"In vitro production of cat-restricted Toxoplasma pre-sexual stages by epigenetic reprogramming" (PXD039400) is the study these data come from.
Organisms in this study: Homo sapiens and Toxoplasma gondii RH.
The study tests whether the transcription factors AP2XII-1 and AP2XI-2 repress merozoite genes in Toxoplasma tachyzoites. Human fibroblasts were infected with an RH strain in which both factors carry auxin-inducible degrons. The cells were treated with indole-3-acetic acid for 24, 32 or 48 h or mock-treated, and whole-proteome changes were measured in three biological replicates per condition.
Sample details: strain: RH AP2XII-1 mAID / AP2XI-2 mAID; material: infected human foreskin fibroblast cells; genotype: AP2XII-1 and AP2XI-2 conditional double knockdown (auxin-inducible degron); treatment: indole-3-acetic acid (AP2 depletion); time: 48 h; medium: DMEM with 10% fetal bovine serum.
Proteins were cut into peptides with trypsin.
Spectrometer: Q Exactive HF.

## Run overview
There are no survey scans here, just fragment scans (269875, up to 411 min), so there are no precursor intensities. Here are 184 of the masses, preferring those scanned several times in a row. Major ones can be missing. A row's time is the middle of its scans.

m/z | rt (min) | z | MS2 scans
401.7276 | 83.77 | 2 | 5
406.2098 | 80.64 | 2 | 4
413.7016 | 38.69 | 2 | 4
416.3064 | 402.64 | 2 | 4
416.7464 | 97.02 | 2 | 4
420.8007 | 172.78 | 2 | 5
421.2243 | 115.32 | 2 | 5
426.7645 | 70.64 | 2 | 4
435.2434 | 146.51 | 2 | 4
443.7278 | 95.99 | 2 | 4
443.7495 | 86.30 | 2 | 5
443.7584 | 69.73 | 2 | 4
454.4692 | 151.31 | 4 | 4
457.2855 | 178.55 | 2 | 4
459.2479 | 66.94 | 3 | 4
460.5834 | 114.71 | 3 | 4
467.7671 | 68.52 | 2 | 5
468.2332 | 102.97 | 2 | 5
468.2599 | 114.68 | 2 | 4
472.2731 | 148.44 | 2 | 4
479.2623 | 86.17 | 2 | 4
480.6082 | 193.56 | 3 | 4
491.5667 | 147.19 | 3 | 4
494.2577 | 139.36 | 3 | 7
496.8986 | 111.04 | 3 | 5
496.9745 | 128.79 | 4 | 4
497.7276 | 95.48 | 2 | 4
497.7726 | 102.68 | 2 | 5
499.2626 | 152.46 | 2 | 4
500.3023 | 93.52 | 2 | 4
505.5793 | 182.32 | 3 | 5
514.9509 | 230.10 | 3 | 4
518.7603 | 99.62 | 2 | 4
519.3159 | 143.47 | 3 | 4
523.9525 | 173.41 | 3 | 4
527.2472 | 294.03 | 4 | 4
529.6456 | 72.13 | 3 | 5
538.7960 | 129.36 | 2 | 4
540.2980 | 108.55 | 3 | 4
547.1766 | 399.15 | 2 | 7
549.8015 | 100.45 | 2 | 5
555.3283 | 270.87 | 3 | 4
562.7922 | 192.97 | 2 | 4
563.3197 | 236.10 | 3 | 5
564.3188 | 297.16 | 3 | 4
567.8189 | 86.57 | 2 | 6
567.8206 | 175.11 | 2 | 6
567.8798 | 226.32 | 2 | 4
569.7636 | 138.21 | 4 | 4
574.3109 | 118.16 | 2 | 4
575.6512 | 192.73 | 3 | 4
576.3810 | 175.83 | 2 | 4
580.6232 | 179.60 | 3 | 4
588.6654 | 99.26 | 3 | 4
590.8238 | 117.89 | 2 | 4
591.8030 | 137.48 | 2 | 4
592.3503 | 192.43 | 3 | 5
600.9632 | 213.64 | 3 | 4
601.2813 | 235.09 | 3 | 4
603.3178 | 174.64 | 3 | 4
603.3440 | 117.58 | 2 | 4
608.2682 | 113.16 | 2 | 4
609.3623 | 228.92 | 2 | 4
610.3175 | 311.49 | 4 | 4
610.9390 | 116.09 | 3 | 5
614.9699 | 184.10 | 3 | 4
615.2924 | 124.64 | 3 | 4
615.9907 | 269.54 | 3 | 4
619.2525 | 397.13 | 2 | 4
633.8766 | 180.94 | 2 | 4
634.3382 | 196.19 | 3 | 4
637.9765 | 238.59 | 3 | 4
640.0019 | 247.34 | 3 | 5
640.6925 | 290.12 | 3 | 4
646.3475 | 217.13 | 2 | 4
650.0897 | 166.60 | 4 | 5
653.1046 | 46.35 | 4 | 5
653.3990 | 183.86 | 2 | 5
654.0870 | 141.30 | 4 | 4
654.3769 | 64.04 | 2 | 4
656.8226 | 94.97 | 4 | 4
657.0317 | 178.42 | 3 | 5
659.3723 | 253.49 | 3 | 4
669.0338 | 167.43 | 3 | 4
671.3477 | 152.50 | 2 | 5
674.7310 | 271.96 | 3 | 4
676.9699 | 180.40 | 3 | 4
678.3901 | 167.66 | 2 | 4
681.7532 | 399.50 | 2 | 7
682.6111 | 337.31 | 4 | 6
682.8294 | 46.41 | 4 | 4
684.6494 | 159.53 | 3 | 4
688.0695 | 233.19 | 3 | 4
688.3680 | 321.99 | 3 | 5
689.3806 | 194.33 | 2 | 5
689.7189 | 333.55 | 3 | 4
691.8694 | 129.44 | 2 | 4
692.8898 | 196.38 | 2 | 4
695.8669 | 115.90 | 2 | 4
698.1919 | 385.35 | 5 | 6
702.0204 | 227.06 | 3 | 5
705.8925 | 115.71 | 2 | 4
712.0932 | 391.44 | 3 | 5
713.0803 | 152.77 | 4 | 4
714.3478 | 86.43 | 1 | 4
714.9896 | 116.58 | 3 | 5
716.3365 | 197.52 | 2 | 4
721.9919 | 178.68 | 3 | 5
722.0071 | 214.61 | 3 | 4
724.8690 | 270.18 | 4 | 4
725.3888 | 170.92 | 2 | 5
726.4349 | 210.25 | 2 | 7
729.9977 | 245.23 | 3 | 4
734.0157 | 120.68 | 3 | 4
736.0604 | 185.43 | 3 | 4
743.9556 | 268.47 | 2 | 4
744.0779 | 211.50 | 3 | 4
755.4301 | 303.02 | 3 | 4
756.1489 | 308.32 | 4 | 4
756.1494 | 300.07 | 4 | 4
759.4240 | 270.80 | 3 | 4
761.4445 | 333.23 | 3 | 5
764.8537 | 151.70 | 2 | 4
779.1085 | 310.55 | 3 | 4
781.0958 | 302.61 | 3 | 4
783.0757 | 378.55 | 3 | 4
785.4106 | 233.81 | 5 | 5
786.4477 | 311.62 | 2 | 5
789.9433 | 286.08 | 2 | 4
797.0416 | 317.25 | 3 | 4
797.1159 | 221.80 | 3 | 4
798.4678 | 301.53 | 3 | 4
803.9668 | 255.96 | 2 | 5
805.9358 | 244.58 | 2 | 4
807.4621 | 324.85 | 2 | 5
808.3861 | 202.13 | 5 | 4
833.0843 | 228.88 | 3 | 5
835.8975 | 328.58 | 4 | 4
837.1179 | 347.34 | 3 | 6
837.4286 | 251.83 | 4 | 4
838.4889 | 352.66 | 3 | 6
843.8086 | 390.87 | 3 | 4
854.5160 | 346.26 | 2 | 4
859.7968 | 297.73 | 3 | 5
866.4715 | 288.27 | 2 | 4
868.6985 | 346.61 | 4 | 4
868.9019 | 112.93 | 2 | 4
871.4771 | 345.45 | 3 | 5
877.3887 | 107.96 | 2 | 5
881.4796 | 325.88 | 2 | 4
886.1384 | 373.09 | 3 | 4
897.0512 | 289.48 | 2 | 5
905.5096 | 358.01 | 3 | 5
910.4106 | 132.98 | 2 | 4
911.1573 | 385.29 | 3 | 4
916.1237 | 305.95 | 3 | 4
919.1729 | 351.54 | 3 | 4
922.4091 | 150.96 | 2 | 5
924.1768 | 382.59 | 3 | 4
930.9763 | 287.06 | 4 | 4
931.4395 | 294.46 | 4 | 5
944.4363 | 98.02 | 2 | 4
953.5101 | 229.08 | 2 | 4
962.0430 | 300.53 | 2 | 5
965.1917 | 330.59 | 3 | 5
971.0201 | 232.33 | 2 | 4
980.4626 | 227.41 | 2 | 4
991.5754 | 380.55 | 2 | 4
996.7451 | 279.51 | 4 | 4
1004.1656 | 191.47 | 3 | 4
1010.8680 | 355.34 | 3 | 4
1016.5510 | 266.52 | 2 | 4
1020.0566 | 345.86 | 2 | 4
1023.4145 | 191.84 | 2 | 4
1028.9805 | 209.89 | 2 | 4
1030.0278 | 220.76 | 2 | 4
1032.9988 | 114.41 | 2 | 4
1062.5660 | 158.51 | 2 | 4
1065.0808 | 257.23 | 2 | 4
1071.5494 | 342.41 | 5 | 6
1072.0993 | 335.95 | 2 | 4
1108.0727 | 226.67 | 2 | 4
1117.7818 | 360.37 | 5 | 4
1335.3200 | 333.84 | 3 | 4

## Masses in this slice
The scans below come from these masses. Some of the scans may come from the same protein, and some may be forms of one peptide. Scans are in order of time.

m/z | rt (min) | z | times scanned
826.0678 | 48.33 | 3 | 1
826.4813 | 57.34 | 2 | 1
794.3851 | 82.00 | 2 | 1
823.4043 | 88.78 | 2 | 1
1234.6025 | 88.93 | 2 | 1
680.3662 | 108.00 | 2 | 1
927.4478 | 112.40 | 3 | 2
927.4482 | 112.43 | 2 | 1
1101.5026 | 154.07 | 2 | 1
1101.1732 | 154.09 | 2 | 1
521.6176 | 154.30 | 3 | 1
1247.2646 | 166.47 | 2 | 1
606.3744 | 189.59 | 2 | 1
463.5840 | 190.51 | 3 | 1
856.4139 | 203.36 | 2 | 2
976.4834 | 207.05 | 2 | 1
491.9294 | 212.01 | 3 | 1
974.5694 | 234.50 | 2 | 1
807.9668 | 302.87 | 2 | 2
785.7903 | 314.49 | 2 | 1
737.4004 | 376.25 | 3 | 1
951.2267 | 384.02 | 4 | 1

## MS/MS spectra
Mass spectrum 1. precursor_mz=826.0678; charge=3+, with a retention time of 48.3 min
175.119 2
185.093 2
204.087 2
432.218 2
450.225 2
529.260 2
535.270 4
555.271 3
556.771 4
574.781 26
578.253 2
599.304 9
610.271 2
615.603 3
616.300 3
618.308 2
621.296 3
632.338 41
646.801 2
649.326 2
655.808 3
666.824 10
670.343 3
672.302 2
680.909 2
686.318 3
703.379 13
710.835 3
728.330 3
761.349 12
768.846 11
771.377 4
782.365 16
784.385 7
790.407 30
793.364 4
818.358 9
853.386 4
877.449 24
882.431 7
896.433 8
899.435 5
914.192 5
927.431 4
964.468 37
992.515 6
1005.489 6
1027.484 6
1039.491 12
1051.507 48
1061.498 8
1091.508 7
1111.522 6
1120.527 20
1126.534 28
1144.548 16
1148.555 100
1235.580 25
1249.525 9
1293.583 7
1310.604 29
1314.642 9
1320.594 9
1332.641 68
Top candidate: QKTEEPSVSASPSPSSSSAPSSVSR [0.99]
Protein: Nucleolar complex-associated protein 3 N-terminal domain-containing protein (TGRH88_059210, A0A7J6JTU5, Toxoplasma gondii)
Ion assignments:
1148.555: y12
1332.641: y14
1051.507: y11
632.338: y6
964.468: y10
790.407: y8
1310.604: b13-18
1126.534: b11-18
574.781: y12^2+
1235.580: y13
877.449: y9
1144.548: b11
782.365: b7-18
703.379: y7
1039.491: b10-18
666.824: y14^2+
1314.642: y14-18
882.431: y19^2+
899.435: b8
655.808: b13-18^2+
621.296: b12^2+
616.300: b5
185.093: PS internal
618.308: y13^2+
529.260: b10^2+
175.119: y1
450.225: b8^2+

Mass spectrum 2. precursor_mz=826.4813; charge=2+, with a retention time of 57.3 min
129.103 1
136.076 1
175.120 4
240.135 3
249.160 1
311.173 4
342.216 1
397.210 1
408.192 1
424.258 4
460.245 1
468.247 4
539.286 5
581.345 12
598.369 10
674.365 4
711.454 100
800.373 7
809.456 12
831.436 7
Top candidate: unidentified

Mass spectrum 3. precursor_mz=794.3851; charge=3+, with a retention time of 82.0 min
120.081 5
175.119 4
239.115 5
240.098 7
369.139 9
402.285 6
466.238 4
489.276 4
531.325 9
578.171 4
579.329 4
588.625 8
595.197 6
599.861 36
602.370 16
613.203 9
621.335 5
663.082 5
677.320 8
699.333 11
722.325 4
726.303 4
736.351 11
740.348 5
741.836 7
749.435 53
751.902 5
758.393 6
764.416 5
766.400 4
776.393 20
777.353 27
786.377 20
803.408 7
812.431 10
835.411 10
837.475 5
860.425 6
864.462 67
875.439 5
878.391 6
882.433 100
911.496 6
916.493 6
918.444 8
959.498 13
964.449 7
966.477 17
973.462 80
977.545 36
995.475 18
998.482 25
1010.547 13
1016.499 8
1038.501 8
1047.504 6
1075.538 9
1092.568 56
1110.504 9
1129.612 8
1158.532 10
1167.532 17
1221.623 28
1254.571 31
Top candidate: ASFSGPAPLAEVSGHPGAASGEEAGK [0.90]
Protein: Nucleolar complex-associated protein 3 N-terminal domain-containing protein (TGRH88_059210, A0A7J6JTU5, Toxoplasma gondii)
Ion assignments:
882.433: y19^2+
973.462: y11
1254.571: y14
777.353: y17^2+
966.477: y21^2+
1167.532: y13
1110.504: y12
1038.501: y23^2+
677.320: y7
741.836: y16^2+
120.081: imm(F)

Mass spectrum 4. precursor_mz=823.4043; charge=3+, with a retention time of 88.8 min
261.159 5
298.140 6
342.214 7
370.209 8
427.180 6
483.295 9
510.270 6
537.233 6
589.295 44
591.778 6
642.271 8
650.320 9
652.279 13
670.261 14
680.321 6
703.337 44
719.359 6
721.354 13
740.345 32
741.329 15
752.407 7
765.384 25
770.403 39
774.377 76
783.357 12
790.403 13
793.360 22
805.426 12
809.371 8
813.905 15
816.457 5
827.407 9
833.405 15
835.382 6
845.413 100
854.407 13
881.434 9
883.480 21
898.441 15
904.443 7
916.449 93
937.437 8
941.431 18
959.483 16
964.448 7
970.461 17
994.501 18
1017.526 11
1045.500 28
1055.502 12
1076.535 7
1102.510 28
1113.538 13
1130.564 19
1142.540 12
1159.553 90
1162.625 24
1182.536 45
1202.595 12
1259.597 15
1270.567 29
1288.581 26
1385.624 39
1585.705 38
Top candidate: AAAGVISAEIPAEEGGEAAANPTSER [0.99]
Protein: Transmembrane protein (TGRH88_061530, A0A7J6JTS3, Toxoplasma gondii)
Ion assignments:
845.413: y8
916.449: y9
1159.553: y12
774.377: y7
703.337: y6
589.295: y5
770.403: b9
1585.705: y16
1270.567: y13-18
1102.510: y11
1045.500: y10
1288.581: y13
1162.625: b13-18
793.360: y16^2+
883.480: b10
941.431: y19-17^2+
898.441: y9-18
827.407: y8-18
483.295: b6
370.209: b5
342.214: a5
752.407: b9-18
427.180: PAEE internal
298.140: PAE internal

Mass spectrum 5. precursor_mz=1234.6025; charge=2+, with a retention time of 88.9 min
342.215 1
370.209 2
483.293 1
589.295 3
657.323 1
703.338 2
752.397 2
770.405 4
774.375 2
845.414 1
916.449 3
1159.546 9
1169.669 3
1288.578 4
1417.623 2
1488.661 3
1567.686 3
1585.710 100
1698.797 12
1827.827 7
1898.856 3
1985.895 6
The same neutral mass as scan 4, in a different charge state and at about the same time. Recurring here: that scan's y5, y6, y7, y8, y9, y12, y13 and y16.
Top candidate: AAAGVISAEIPAEEGGEAAANPTSER [0.99]
Protein: Transmembrane protein (TGRH88_061530, A0A7J6JTS3, Toxoplasma gondii)
Ion assignments:
1585.710: y16
1698.797: y17
1159.546: y12
1827.827: y18
1985.895: y20
1288.578: y13
770.405: b9
589.295: y5
1488.661: y15
916.449: y9
1417.623: y14
370.209: b5
703.338: y6
752.397: b9-18
774.375: y7
845.414: y8
342.215: a5
483.293: b6

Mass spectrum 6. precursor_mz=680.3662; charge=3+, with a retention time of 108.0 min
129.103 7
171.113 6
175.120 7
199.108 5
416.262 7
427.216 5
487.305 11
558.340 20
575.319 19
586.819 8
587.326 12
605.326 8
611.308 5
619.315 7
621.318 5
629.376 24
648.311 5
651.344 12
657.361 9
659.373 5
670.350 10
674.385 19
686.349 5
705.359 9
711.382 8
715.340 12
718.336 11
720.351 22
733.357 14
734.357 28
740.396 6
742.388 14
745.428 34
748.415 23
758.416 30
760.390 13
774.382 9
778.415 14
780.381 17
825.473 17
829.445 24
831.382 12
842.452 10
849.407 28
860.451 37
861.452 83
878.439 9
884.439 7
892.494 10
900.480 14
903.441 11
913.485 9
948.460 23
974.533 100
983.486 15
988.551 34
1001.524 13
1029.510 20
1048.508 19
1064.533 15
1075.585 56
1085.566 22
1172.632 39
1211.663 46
Top candidate: DVGPTTEKPLTAAEAAAAVAR [0.99]
Protein: Uncharacterized protein (BN1205_018820, A0A0F7V1X1, Toxoplasma gondii)
Ion assignments:
1211.663: y13
758.416: y8
629.376: y7
829.445: y9
558.340: y6
900.480: y10
1001.524: y11
487.305: y5
175.120: y1
416.262: y4
740.396: y8-18

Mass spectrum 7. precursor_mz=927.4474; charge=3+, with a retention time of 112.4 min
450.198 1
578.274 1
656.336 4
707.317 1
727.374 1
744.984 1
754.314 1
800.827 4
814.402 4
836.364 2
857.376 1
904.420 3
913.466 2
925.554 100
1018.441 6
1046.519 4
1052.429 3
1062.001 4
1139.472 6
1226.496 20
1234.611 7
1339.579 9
Top candidate: ATEGVTVSEVVEDETPSHVSAPTEPGR [0.90]
Protein: Transmembrane protein (TGRH88_061530, A0A7J6JTS3, Toxoplasma gondii)
Ion assignments:
1234.611: y12
1062.001: y20^2+
656.336: y6
814.402: y8
904.420: y17^2+
913.466: y9
727.374: y7

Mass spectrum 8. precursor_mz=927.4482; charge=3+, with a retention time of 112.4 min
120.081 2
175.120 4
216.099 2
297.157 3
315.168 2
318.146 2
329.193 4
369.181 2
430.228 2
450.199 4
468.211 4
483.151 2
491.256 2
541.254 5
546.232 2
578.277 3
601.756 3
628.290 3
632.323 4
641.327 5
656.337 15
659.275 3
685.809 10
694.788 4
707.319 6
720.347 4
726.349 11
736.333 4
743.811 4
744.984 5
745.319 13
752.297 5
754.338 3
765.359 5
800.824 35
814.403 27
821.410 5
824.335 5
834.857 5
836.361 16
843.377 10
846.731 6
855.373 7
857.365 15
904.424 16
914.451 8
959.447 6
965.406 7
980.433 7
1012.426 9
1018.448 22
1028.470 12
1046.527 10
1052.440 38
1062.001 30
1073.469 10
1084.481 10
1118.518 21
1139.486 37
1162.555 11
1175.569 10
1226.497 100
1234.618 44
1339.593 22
Same precursor as scan 7 and at about the same time. Shared peaks include scan 7's y6, y8, y12, y17^2+ and y20^2+.
Top candidate: ATEGVTVSEVVEDETPSHVSAPTEPGR [0.90]
Protein: Transmembrane protein (TGRH88_061530, A0A7J6JTS3, Toxoplasma gondii)
Ion assignments:
1234.618: y12
1062.001: y20^2+
814.403: y8
904.424: y17^2+
656.337: y6
541.254: b6-18
175.120: y1
329.193: y3

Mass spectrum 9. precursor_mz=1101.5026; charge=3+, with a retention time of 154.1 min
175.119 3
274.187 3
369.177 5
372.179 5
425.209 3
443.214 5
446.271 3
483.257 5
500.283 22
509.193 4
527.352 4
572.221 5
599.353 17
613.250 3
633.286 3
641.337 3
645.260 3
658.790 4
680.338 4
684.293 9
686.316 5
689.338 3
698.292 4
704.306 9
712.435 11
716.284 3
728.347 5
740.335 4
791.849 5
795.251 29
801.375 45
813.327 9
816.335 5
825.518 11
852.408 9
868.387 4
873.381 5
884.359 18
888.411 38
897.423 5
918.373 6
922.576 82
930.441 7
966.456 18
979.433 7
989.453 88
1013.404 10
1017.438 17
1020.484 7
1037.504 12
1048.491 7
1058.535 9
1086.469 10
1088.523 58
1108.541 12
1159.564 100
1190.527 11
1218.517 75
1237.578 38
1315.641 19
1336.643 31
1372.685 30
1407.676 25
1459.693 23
Top candidate: EIEAPAAEDEAEAEISDASGGVAVTSPAAEEER as its M+2 isotope [0.90]
Protein: Transmembrane protein (TGRH88_061530, A0A7J6JTS3, Toxoplasma gondii)
Ion assignments:
1159.564: y11
989.453: y9
1088.523: y10
801.375: y7
888.411: y8
1372.685: y14
1459.693: y15
1315.641: y13
443.214: b4
686.316: y6-18
369.177: EAPA internal
372.179: b3
175.119: y1
613.250: PAAEDE internal
633.286: y5
425.209: b4-18

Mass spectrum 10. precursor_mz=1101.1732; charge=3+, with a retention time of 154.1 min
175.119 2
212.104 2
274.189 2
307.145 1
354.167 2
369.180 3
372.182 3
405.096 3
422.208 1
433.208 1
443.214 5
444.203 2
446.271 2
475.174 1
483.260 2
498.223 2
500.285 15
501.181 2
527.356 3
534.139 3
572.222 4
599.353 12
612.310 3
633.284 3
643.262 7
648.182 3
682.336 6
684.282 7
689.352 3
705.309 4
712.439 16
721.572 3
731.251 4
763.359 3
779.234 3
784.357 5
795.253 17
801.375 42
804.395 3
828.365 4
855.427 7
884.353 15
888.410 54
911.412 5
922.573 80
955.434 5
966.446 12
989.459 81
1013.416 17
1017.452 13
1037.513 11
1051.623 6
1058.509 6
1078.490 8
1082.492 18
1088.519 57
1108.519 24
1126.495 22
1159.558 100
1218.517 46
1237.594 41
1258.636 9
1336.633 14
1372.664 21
Top candidate: EIEAPAAEDEAEAEISDASGGVAVTSPAAEEER as its M+1 isotope [0.90]
Protein: Transmembrane protein (TGRH88_061530, A0A7J6JTS3, Toxoplasma gondii)
Ion assignments:
1159.558: y11
989.459: y9
1088.519: y10
888.410: y8
801.375: y7
1126.495: b11
1372.664: y14
1258.636: y12
682.336: b7
784.357: y7-17
443.214: b4
633.284: y5
372.182: b3
369.180: EAPA internal
354.167: b3-18
175.119: y1
498.223: PAAEE internal
433.208: y3

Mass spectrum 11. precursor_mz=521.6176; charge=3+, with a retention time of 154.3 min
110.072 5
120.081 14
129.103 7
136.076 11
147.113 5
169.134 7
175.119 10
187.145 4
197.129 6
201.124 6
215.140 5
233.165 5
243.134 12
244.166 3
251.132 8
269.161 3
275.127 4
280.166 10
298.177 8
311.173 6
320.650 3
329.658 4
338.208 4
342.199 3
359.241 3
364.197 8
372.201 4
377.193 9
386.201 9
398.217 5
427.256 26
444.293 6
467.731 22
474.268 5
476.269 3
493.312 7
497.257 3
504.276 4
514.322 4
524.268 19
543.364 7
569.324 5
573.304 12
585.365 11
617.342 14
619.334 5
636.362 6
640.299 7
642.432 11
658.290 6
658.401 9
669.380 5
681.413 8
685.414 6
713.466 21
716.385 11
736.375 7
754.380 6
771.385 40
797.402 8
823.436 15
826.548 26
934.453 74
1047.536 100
Top candidate: no peptide assigned

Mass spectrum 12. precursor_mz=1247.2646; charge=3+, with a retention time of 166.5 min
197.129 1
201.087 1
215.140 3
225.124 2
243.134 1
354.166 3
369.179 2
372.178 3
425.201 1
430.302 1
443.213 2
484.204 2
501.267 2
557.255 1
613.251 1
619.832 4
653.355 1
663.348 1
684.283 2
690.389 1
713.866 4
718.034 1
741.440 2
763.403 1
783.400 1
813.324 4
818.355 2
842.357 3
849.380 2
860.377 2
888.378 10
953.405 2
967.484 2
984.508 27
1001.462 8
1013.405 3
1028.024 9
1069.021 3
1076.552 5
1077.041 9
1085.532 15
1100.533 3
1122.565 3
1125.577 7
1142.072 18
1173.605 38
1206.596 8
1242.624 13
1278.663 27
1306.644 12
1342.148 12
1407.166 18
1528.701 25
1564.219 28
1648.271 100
Top candidate: EIEAPAAEDEAEAEISDASGGVAVTSPAAEEERLPAR as its M+2 isotope [0.90]
Protein: Transmembrane protein (TGRH88_061530, A0A7J6JTS3, Toxoplasma gondii)
Ion assignments:
1648.271: y33^2+
1564.219: y31^2+
984.508: y20^2+
1528.701: y30^2+
1142.072: y23^2+
1085.532: y22^2+
1306.644: y26^2+
1342.148: y27^2+
1077.041: y22-17^2+
1206.596: y24^2+
1076.552: y22-18^2+
713.866: y13^2+
619.832: y11^2+
372.178: b3
354.166: b3-18
215.140: a2
484.204: PAAED internal
225.124: b2-18
369.179: EAPA internal
741.440: y6
443.213: b4
663.348: y12^2+
243.134: b2
425.201: b4-18
763.403: y14^2+
201.087: EA internal

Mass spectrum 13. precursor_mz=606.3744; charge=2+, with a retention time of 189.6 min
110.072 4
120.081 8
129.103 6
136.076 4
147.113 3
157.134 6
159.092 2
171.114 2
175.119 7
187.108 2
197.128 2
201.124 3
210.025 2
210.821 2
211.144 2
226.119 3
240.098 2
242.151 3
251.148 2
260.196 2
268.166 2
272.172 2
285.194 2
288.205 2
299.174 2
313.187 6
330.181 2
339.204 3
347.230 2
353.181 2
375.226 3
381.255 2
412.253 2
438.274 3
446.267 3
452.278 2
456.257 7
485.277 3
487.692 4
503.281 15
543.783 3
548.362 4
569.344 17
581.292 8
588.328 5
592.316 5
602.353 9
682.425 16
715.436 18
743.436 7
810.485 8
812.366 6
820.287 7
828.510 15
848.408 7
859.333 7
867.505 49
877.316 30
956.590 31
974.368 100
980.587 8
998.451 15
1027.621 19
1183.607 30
Top candidate: ALAGALLVGALDK [0.99]
Protein: Uncharacterized protein (BN1205_018820, A0A0F7V1X1, Toxoplasma gondii)
Ion assignments:
956.590: y10
1027.621: y11
715.436: y7
828.510: y8
503.281: y5
602.353: y6
129.103: y1-18
157.134: a2
313.187: b4
375.226: y3
485.277: y5-18
242.151: LAG internal
147.113: y1
446.267: y4
285.194: a4

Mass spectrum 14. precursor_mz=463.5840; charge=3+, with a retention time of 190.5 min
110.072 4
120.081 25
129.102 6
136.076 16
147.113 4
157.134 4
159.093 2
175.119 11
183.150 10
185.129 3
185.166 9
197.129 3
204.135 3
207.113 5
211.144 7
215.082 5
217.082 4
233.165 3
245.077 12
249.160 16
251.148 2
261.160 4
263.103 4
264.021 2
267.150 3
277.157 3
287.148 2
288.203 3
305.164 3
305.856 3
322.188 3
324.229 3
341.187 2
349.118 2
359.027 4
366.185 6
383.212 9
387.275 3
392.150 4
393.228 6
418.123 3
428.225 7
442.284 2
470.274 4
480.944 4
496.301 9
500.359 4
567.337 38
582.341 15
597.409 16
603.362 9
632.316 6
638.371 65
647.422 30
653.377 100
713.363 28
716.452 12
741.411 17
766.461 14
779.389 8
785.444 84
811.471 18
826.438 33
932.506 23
Top candidate: LVDEFFAALHAR [0.99]
Protein: Uncharacterized protein (BN1205_018820, A0A0F7V1X1, Toxoplasma gondii)
Ion assignments:
785.444: y7
638.371: y6
567.337: y5
120.081: imm(F)
932.506: y8
175.119: y1
185.166: a2
496.301: y4
383.212: y3
393.228: y7^2+
366.185: y3-17
110.072: imm(H)
322.188: ALH internal

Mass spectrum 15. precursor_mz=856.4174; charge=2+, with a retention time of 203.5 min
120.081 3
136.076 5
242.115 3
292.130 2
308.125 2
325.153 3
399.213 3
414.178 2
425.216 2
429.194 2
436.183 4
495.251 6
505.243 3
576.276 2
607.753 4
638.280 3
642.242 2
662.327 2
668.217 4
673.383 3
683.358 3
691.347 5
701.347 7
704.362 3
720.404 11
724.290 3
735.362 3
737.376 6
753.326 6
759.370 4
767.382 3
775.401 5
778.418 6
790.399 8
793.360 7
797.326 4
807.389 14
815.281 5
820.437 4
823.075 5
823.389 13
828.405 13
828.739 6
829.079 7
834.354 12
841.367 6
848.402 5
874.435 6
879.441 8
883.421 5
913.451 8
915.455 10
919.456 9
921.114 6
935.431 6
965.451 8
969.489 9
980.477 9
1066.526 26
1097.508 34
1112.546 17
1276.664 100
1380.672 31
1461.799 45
Top candidate: SGYQPLFEVSEAAWK [0.90]
Protein: Nucleolar complex-associated protein 3 N-terminal domain-containing protein (TGRH88_059210, A0A7J6JTU5, Toxoplasma gondii)
Ion assignments:
1276.664: y11
1066.526: y9
919.456: y8
691.347: y6
136.076: imm(Y)
436.183: b4
120.081: imm(F)
308.125: b3

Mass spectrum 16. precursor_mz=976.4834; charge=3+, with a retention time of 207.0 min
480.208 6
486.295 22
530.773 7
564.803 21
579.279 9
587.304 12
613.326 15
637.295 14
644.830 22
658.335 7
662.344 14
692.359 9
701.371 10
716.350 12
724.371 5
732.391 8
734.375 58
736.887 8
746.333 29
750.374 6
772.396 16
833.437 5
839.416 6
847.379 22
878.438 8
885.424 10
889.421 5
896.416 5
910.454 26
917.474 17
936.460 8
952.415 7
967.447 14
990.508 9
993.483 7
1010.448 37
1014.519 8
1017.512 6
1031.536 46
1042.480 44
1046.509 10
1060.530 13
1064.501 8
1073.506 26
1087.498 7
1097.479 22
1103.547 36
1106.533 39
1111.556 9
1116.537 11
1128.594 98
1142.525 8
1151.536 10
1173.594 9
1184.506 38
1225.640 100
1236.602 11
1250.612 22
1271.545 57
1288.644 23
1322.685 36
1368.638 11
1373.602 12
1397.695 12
Top candidate: FLRPSETSAALDLAALSSSYTPEESER [0.90]
Protein: Uncharacterized protein (BN1205_018820, A0A0F7V1X1, Toxoplasma gondii)
Ion assignments:
1271.545: y11
1184.506: y10
1010.448: y8
746.333: y6
1288.644: b12
1097.479: y9
644.830: b12^2+
847.379: y7
772.396: b15^2+
1060.530: b10
1368.638: b26-17^2+
701.371: b13^2+
692.359: b13-18^2+
736.887: b14^2+
530.773: b10^2+

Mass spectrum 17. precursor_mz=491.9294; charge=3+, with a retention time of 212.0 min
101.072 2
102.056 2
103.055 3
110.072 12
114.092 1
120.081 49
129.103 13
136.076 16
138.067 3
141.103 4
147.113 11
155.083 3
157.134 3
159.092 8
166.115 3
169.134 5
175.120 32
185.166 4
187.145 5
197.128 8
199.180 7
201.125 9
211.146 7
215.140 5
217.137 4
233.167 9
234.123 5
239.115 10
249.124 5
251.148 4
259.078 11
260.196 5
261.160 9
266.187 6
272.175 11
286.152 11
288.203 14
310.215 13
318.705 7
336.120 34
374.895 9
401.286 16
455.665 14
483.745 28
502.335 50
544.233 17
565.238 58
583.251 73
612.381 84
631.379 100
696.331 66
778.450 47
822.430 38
Top candidate: HTGTADLFETLLR [0.99]
Protein: Uncharacterized protein (BN1205_018820, A0A0F7V1X1, Toxoplasma gondii)
Ion assignments:
631.379: y5
583.251: b6
696.331: b7
565.238: b6-18
502.335: y4
120.081: imm(F)
778.450: y6
175.120: y1
401.286: y3
288.203: y2
110.072: imm(H)
239.115: b2
261.160: LF internal
233.167: LF-28 internal
197.128: TL-18 internal
187.145: TL-28 internal
215.140: TL internal
102.056: imm(E)

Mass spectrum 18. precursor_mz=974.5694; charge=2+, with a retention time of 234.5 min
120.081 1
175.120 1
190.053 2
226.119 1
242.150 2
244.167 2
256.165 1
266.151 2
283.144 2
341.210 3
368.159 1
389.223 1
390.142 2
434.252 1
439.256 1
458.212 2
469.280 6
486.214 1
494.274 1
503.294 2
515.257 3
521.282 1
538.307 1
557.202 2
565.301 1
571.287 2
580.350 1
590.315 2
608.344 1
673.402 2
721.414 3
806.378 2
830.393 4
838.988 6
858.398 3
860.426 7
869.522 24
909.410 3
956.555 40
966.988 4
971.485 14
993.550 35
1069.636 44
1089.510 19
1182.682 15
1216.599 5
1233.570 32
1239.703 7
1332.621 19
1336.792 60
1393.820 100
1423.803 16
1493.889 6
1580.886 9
Top candidate: ASLPSVGPGLLSPVAVAAVSR [0.90]
Protein: Nucleolar complex-associated protein 3 N-terminal domain-containing protein (TGRH88_059210, A0A7J6JTU5, Toxoplasma gondii)
Ion assignments:
1393.820: y15
1336.792: y14
1069.636: y11
956.555: y10
869.522: y9
838.988: y18^2+
673.402: y7
244.167: a3
242.150: AVA internal
503.294: y5
175.120: y1

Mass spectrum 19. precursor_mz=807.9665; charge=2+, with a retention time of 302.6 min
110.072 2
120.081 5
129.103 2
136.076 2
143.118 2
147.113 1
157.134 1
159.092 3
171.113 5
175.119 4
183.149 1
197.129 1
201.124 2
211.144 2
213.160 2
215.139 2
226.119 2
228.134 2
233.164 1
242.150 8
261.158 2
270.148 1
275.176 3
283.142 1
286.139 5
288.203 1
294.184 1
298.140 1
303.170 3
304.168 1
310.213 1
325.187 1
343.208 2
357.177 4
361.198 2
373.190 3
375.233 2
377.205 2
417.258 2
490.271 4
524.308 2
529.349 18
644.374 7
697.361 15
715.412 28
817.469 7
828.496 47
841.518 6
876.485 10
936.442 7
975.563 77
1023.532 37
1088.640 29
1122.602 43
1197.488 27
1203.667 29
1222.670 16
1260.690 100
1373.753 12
Top candidate: VAALGDLFIADAVLAR [0.99]
Protein: Nucleolar complex-associated protein 3 N-terminal domain-containing protein (TGRH88_059210, A0A7J6JTU5, Toxoplasma gondii)
Ion assignments:
1260.690: y12
975.563: y9
828.496: y8
1203.667: y11
1088.640: y10
715.412: y7
529.349: y5
242.150: b3
644.374: y6
286.139: LGD internal
171.113: b2
120.081: imm(F)
357.177: ALGD internal
175.119: y1
143.118: a2
213.160: VL internal
261.158: LF internal
233.164: LF-28 internal

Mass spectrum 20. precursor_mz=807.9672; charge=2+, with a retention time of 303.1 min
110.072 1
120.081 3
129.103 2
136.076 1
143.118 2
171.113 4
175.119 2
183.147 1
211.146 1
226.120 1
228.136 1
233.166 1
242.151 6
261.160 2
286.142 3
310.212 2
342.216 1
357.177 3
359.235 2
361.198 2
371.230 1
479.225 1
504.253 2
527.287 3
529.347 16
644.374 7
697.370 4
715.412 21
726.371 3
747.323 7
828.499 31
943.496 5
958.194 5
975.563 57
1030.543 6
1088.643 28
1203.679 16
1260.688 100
The same precursor as scan 19. Recurring here: that scan's y5, y6, y7, y8, y9, y10, y11 and y12.
Top candidate: VAALGDLFIADAVLAR [0.99]
Protein: Nucleolar complex-associated protein 3 N-terminal domain-containing protein (TGRH88_059210, A0A7J6JTU5, Toxoplasma gondii)
Ion assignments:
1260.688: y12
975.563: y9
828.499: y8
1088.643: y10
715.412: y7
529.347: y5
1203.679: y11
644.374: y6
242.151: b3
171.113: b2
120.081: imm(F)
527.287: b6
357.177: ALGD internal
286.142: LGD internal
175.119: y1
143.118: a2
261.160: LF internal
342.216: y3-17
233.166: LF-28 internal

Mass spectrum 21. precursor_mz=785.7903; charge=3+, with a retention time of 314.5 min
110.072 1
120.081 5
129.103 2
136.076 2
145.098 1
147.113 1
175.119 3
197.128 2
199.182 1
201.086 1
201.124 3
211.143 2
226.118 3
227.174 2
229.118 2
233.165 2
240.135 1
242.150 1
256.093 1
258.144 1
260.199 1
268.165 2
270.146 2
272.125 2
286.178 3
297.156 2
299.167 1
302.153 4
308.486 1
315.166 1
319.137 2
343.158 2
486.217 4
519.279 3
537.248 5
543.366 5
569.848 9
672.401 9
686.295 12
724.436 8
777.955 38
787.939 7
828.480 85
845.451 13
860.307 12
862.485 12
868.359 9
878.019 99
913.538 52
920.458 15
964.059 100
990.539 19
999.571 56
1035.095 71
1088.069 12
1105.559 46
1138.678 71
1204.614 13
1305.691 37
Top candidate: TAIAATAVTGAGALAGSVALVLGSRR as its M+1 isotope [0.90]
Protein: Transmembrane protein (TGRH88_061530, A0A7J6JTS3, Toxoplasma gondii)
Ion assignments:
964.059: y21^2+
878.019: y19^2+
828.480: y18^2+
1035.095: y23^2+
999.571: y22^2+
913.538: y20^2+
777.955: y17^2+
201.124: VT internal
175.119: y1
286.178: b3
268.165: b3-18
315.166: AATA internal
258.144: VTG internal
242.150: GAL internal
145.098: a2
240.135: VTG-18 internal

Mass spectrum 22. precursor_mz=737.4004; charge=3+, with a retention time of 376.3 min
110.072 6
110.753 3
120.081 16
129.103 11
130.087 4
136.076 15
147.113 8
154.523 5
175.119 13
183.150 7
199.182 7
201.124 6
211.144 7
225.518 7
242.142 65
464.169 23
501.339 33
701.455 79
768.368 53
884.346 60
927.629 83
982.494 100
Top candidate: STATEC(cam)AYVASAALLSLGALLK [0.60]
Protein: Nucleolar complex-associated protein 3 N-terminal domain-containing protein (TGRH88_059210, A0A7J6JTU5, Toxoplasma gondii), if the peptide is right
Ion assignments:
927.629: y9
701.455: y7
884.346: b8
501.339: y5
136.076: imm(Y)
129.103: y1-18
147.113: y1
201.124: LS internal
130.087: y1-17

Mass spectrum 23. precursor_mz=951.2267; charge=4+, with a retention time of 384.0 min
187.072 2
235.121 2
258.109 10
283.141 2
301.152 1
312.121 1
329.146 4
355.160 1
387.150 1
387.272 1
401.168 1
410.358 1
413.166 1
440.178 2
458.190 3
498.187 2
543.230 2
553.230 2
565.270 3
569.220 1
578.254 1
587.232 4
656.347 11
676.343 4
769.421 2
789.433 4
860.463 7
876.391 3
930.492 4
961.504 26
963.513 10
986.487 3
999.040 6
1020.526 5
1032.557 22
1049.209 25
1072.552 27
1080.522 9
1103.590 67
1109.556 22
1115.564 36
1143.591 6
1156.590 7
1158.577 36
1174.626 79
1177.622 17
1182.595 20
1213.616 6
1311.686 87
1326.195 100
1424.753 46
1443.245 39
Top candidate: ADAAEEASTAPHPEAASSLATSAQLLHAAATALC(cam)ELVR [0.99]
Protein: Nucleolar complex-associated protein 3 N-terminal domain-containing protein (TGRH88_059210, A0A7J6JTU5, Toxoplasma gondii)
Ion assignments:
1326.195: y26^2+
1311.686: y12
1174.626: y11
1103.590: y10
1424.753: y13
1443.245: y28^2+
1158.577: y34^3+
1115.564: y33^3+
1072.552: y32^3+
961.504: y8
1032.557: y9
1177.622: y23^2+
656.347: y12^2+
258.109: b3
860.463: y7
329.146: b4
789.433: y6
587.232: b6
676.343: y5
458.190: b5
187.072: b2
769.421: y14^2+
235.121: PH internal
440.178: b5-18
301.152: a4
569.220: b6-18
401.168: AAEE internal
387.150: DAAE internal
387.272: y3

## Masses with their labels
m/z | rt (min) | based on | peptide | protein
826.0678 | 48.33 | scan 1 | QKTEEPSVSASPSPSSSSAPSSVSR | Nucleolar complex-associated protein 3 N-terminal domain-containing protein (A0A7J6JTU5)
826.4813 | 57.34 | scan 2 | unknown | -
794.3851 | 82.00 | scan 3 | ASFSGPAPLAEVSGHPGAASGEEAGK | Nucleolar complex-associated protein 3 N-terminal domain-containing protein (A0A7J6JTU5)
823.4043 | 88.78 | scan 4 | AAAGVISAEIPAEEGGEAAANPTSER | Transmembrane protein (A0A7J6JTS3)
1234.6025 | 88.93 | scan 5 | AAAGVISAEIPAEEGGEAAANPTSER | Transmembrane protein (A0A7J6JTS3)
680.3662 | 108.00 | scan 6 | DVGPTTEKPLTAAEAAAAVAR | Uncharacterized protein (A0A0F7V1X1)
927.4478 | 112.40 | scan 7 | ATEGVTVSEVVEDETPSHVSAPTEPGR | Transmembrane protein (A0A7J6JTS3)
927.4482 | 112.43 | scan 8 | ATEGVTVSEVVEDETPSHVSAPTEPGR | Transmembrane protein (A0A7J6JTS3)
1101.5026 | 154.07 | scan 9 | EIEAPAAEDEAEAEISDASGGVAVTSPAAEEER as its M+2 isotope | Transmembrane protein (A0A7J6JTS3)
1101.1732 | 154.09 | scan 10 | EIEAPAAEDEAEAEISDASGGVAVTSPAAEEER as its M+1 isotope | Transmembrane protein (A0A7J6JTS3)
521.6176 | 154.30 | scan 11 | unknown | -
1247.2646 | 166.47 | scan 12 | EIEAPAAEDEAEAEISDASGGVAVTSPAAEEERLPAR as its M+2 isotope | Transmembrane protein (A0A7J6JTS3)
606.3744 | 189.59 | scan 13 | ALAGALLVGALDK | Uncharacterized protein (A0A0F7V1X1)
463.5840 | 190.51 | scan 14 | LVDEFFAALHAR | Uncharacterized protein (A0A0F7V1X1)
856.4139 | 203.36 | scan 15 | SGYQPLFEVSEAAWK | Nucleolar complex-associated protein 3 N-terminal domain-containing protein (A0A7J6JTU5)
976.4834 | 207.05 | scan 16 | FLRPSETSAALDLAALSSSYTPEESER | Uncharacterized protein (A0A0F7V1X1)
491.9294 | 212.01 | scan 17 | HTGTADLFETLLR | Uncharacterized protein (A0A0F7V1X1)
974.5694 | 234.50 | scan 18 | ASLPSVGPGLLSPVAVAAVSR | Nucleolar complex-associated protein 3 N-terminal domain-containing protein (A0A7J6JTU5)
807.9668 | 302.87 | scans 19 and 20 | VAALGDLFIADAVLAR | Nucleolar complex-associated protein 3 N-terminal domain-containing protein (A0A7J6JTU5)
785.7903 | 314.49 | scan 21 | TAIAATAVTGAGALAGSVALVLGSRR as its M+1 isotope | Transmembrane protein (A0A7J6JTS3)
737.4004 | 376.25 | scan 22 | STATEC(cam)AYVASAALLSLGALLK (uncertain) | Nucleolar complex-associated protein 3 N-terminal domain-containing protein (A0A7J6JTU5), if the peptide is right
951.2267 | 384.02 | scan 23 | ADAAEEASTAPHPEAASSLATSAQLLHAAATALC(cam)ELVR | Nucleolar complex-associated protein 3 N-terminal domain-containing protein (A0A7J6JTU5)

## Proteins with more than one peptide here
- Scans 1, 3, 15, 18, 19, 20 and 23: 6 peptides of Nucleolar complex-associated protein 3 N-terminal domain-containing protein (TGRH88_059210, A0A7J6JTU5, Toxoplasma gondii). These scans cover residues 159-198, 413-450, 879-894, 1548-1568 and 1712-1737 of its 1742 residues. Scan 22 may belong here too.
- Scans 4, 5, 7, 8, 9, 10, 12 and 21: 5 peptides of Transmembrane protein (TGRH88_061530, A0A7J6JTS3, Toxoplasma gondii). These scans cover residues 90-152 and 276-328 of its 378 residues.
- Scans 6, 13, 14, 16 and 17: 5 peptides of Uncharacterized protein (BN1205_018820, A0A0F7V1X1, Toxoplasma gondii). These scans cover residues 570-581, 911-923, 1008-1020, 1146-1172 and 1698-1718 of its 2406 residues.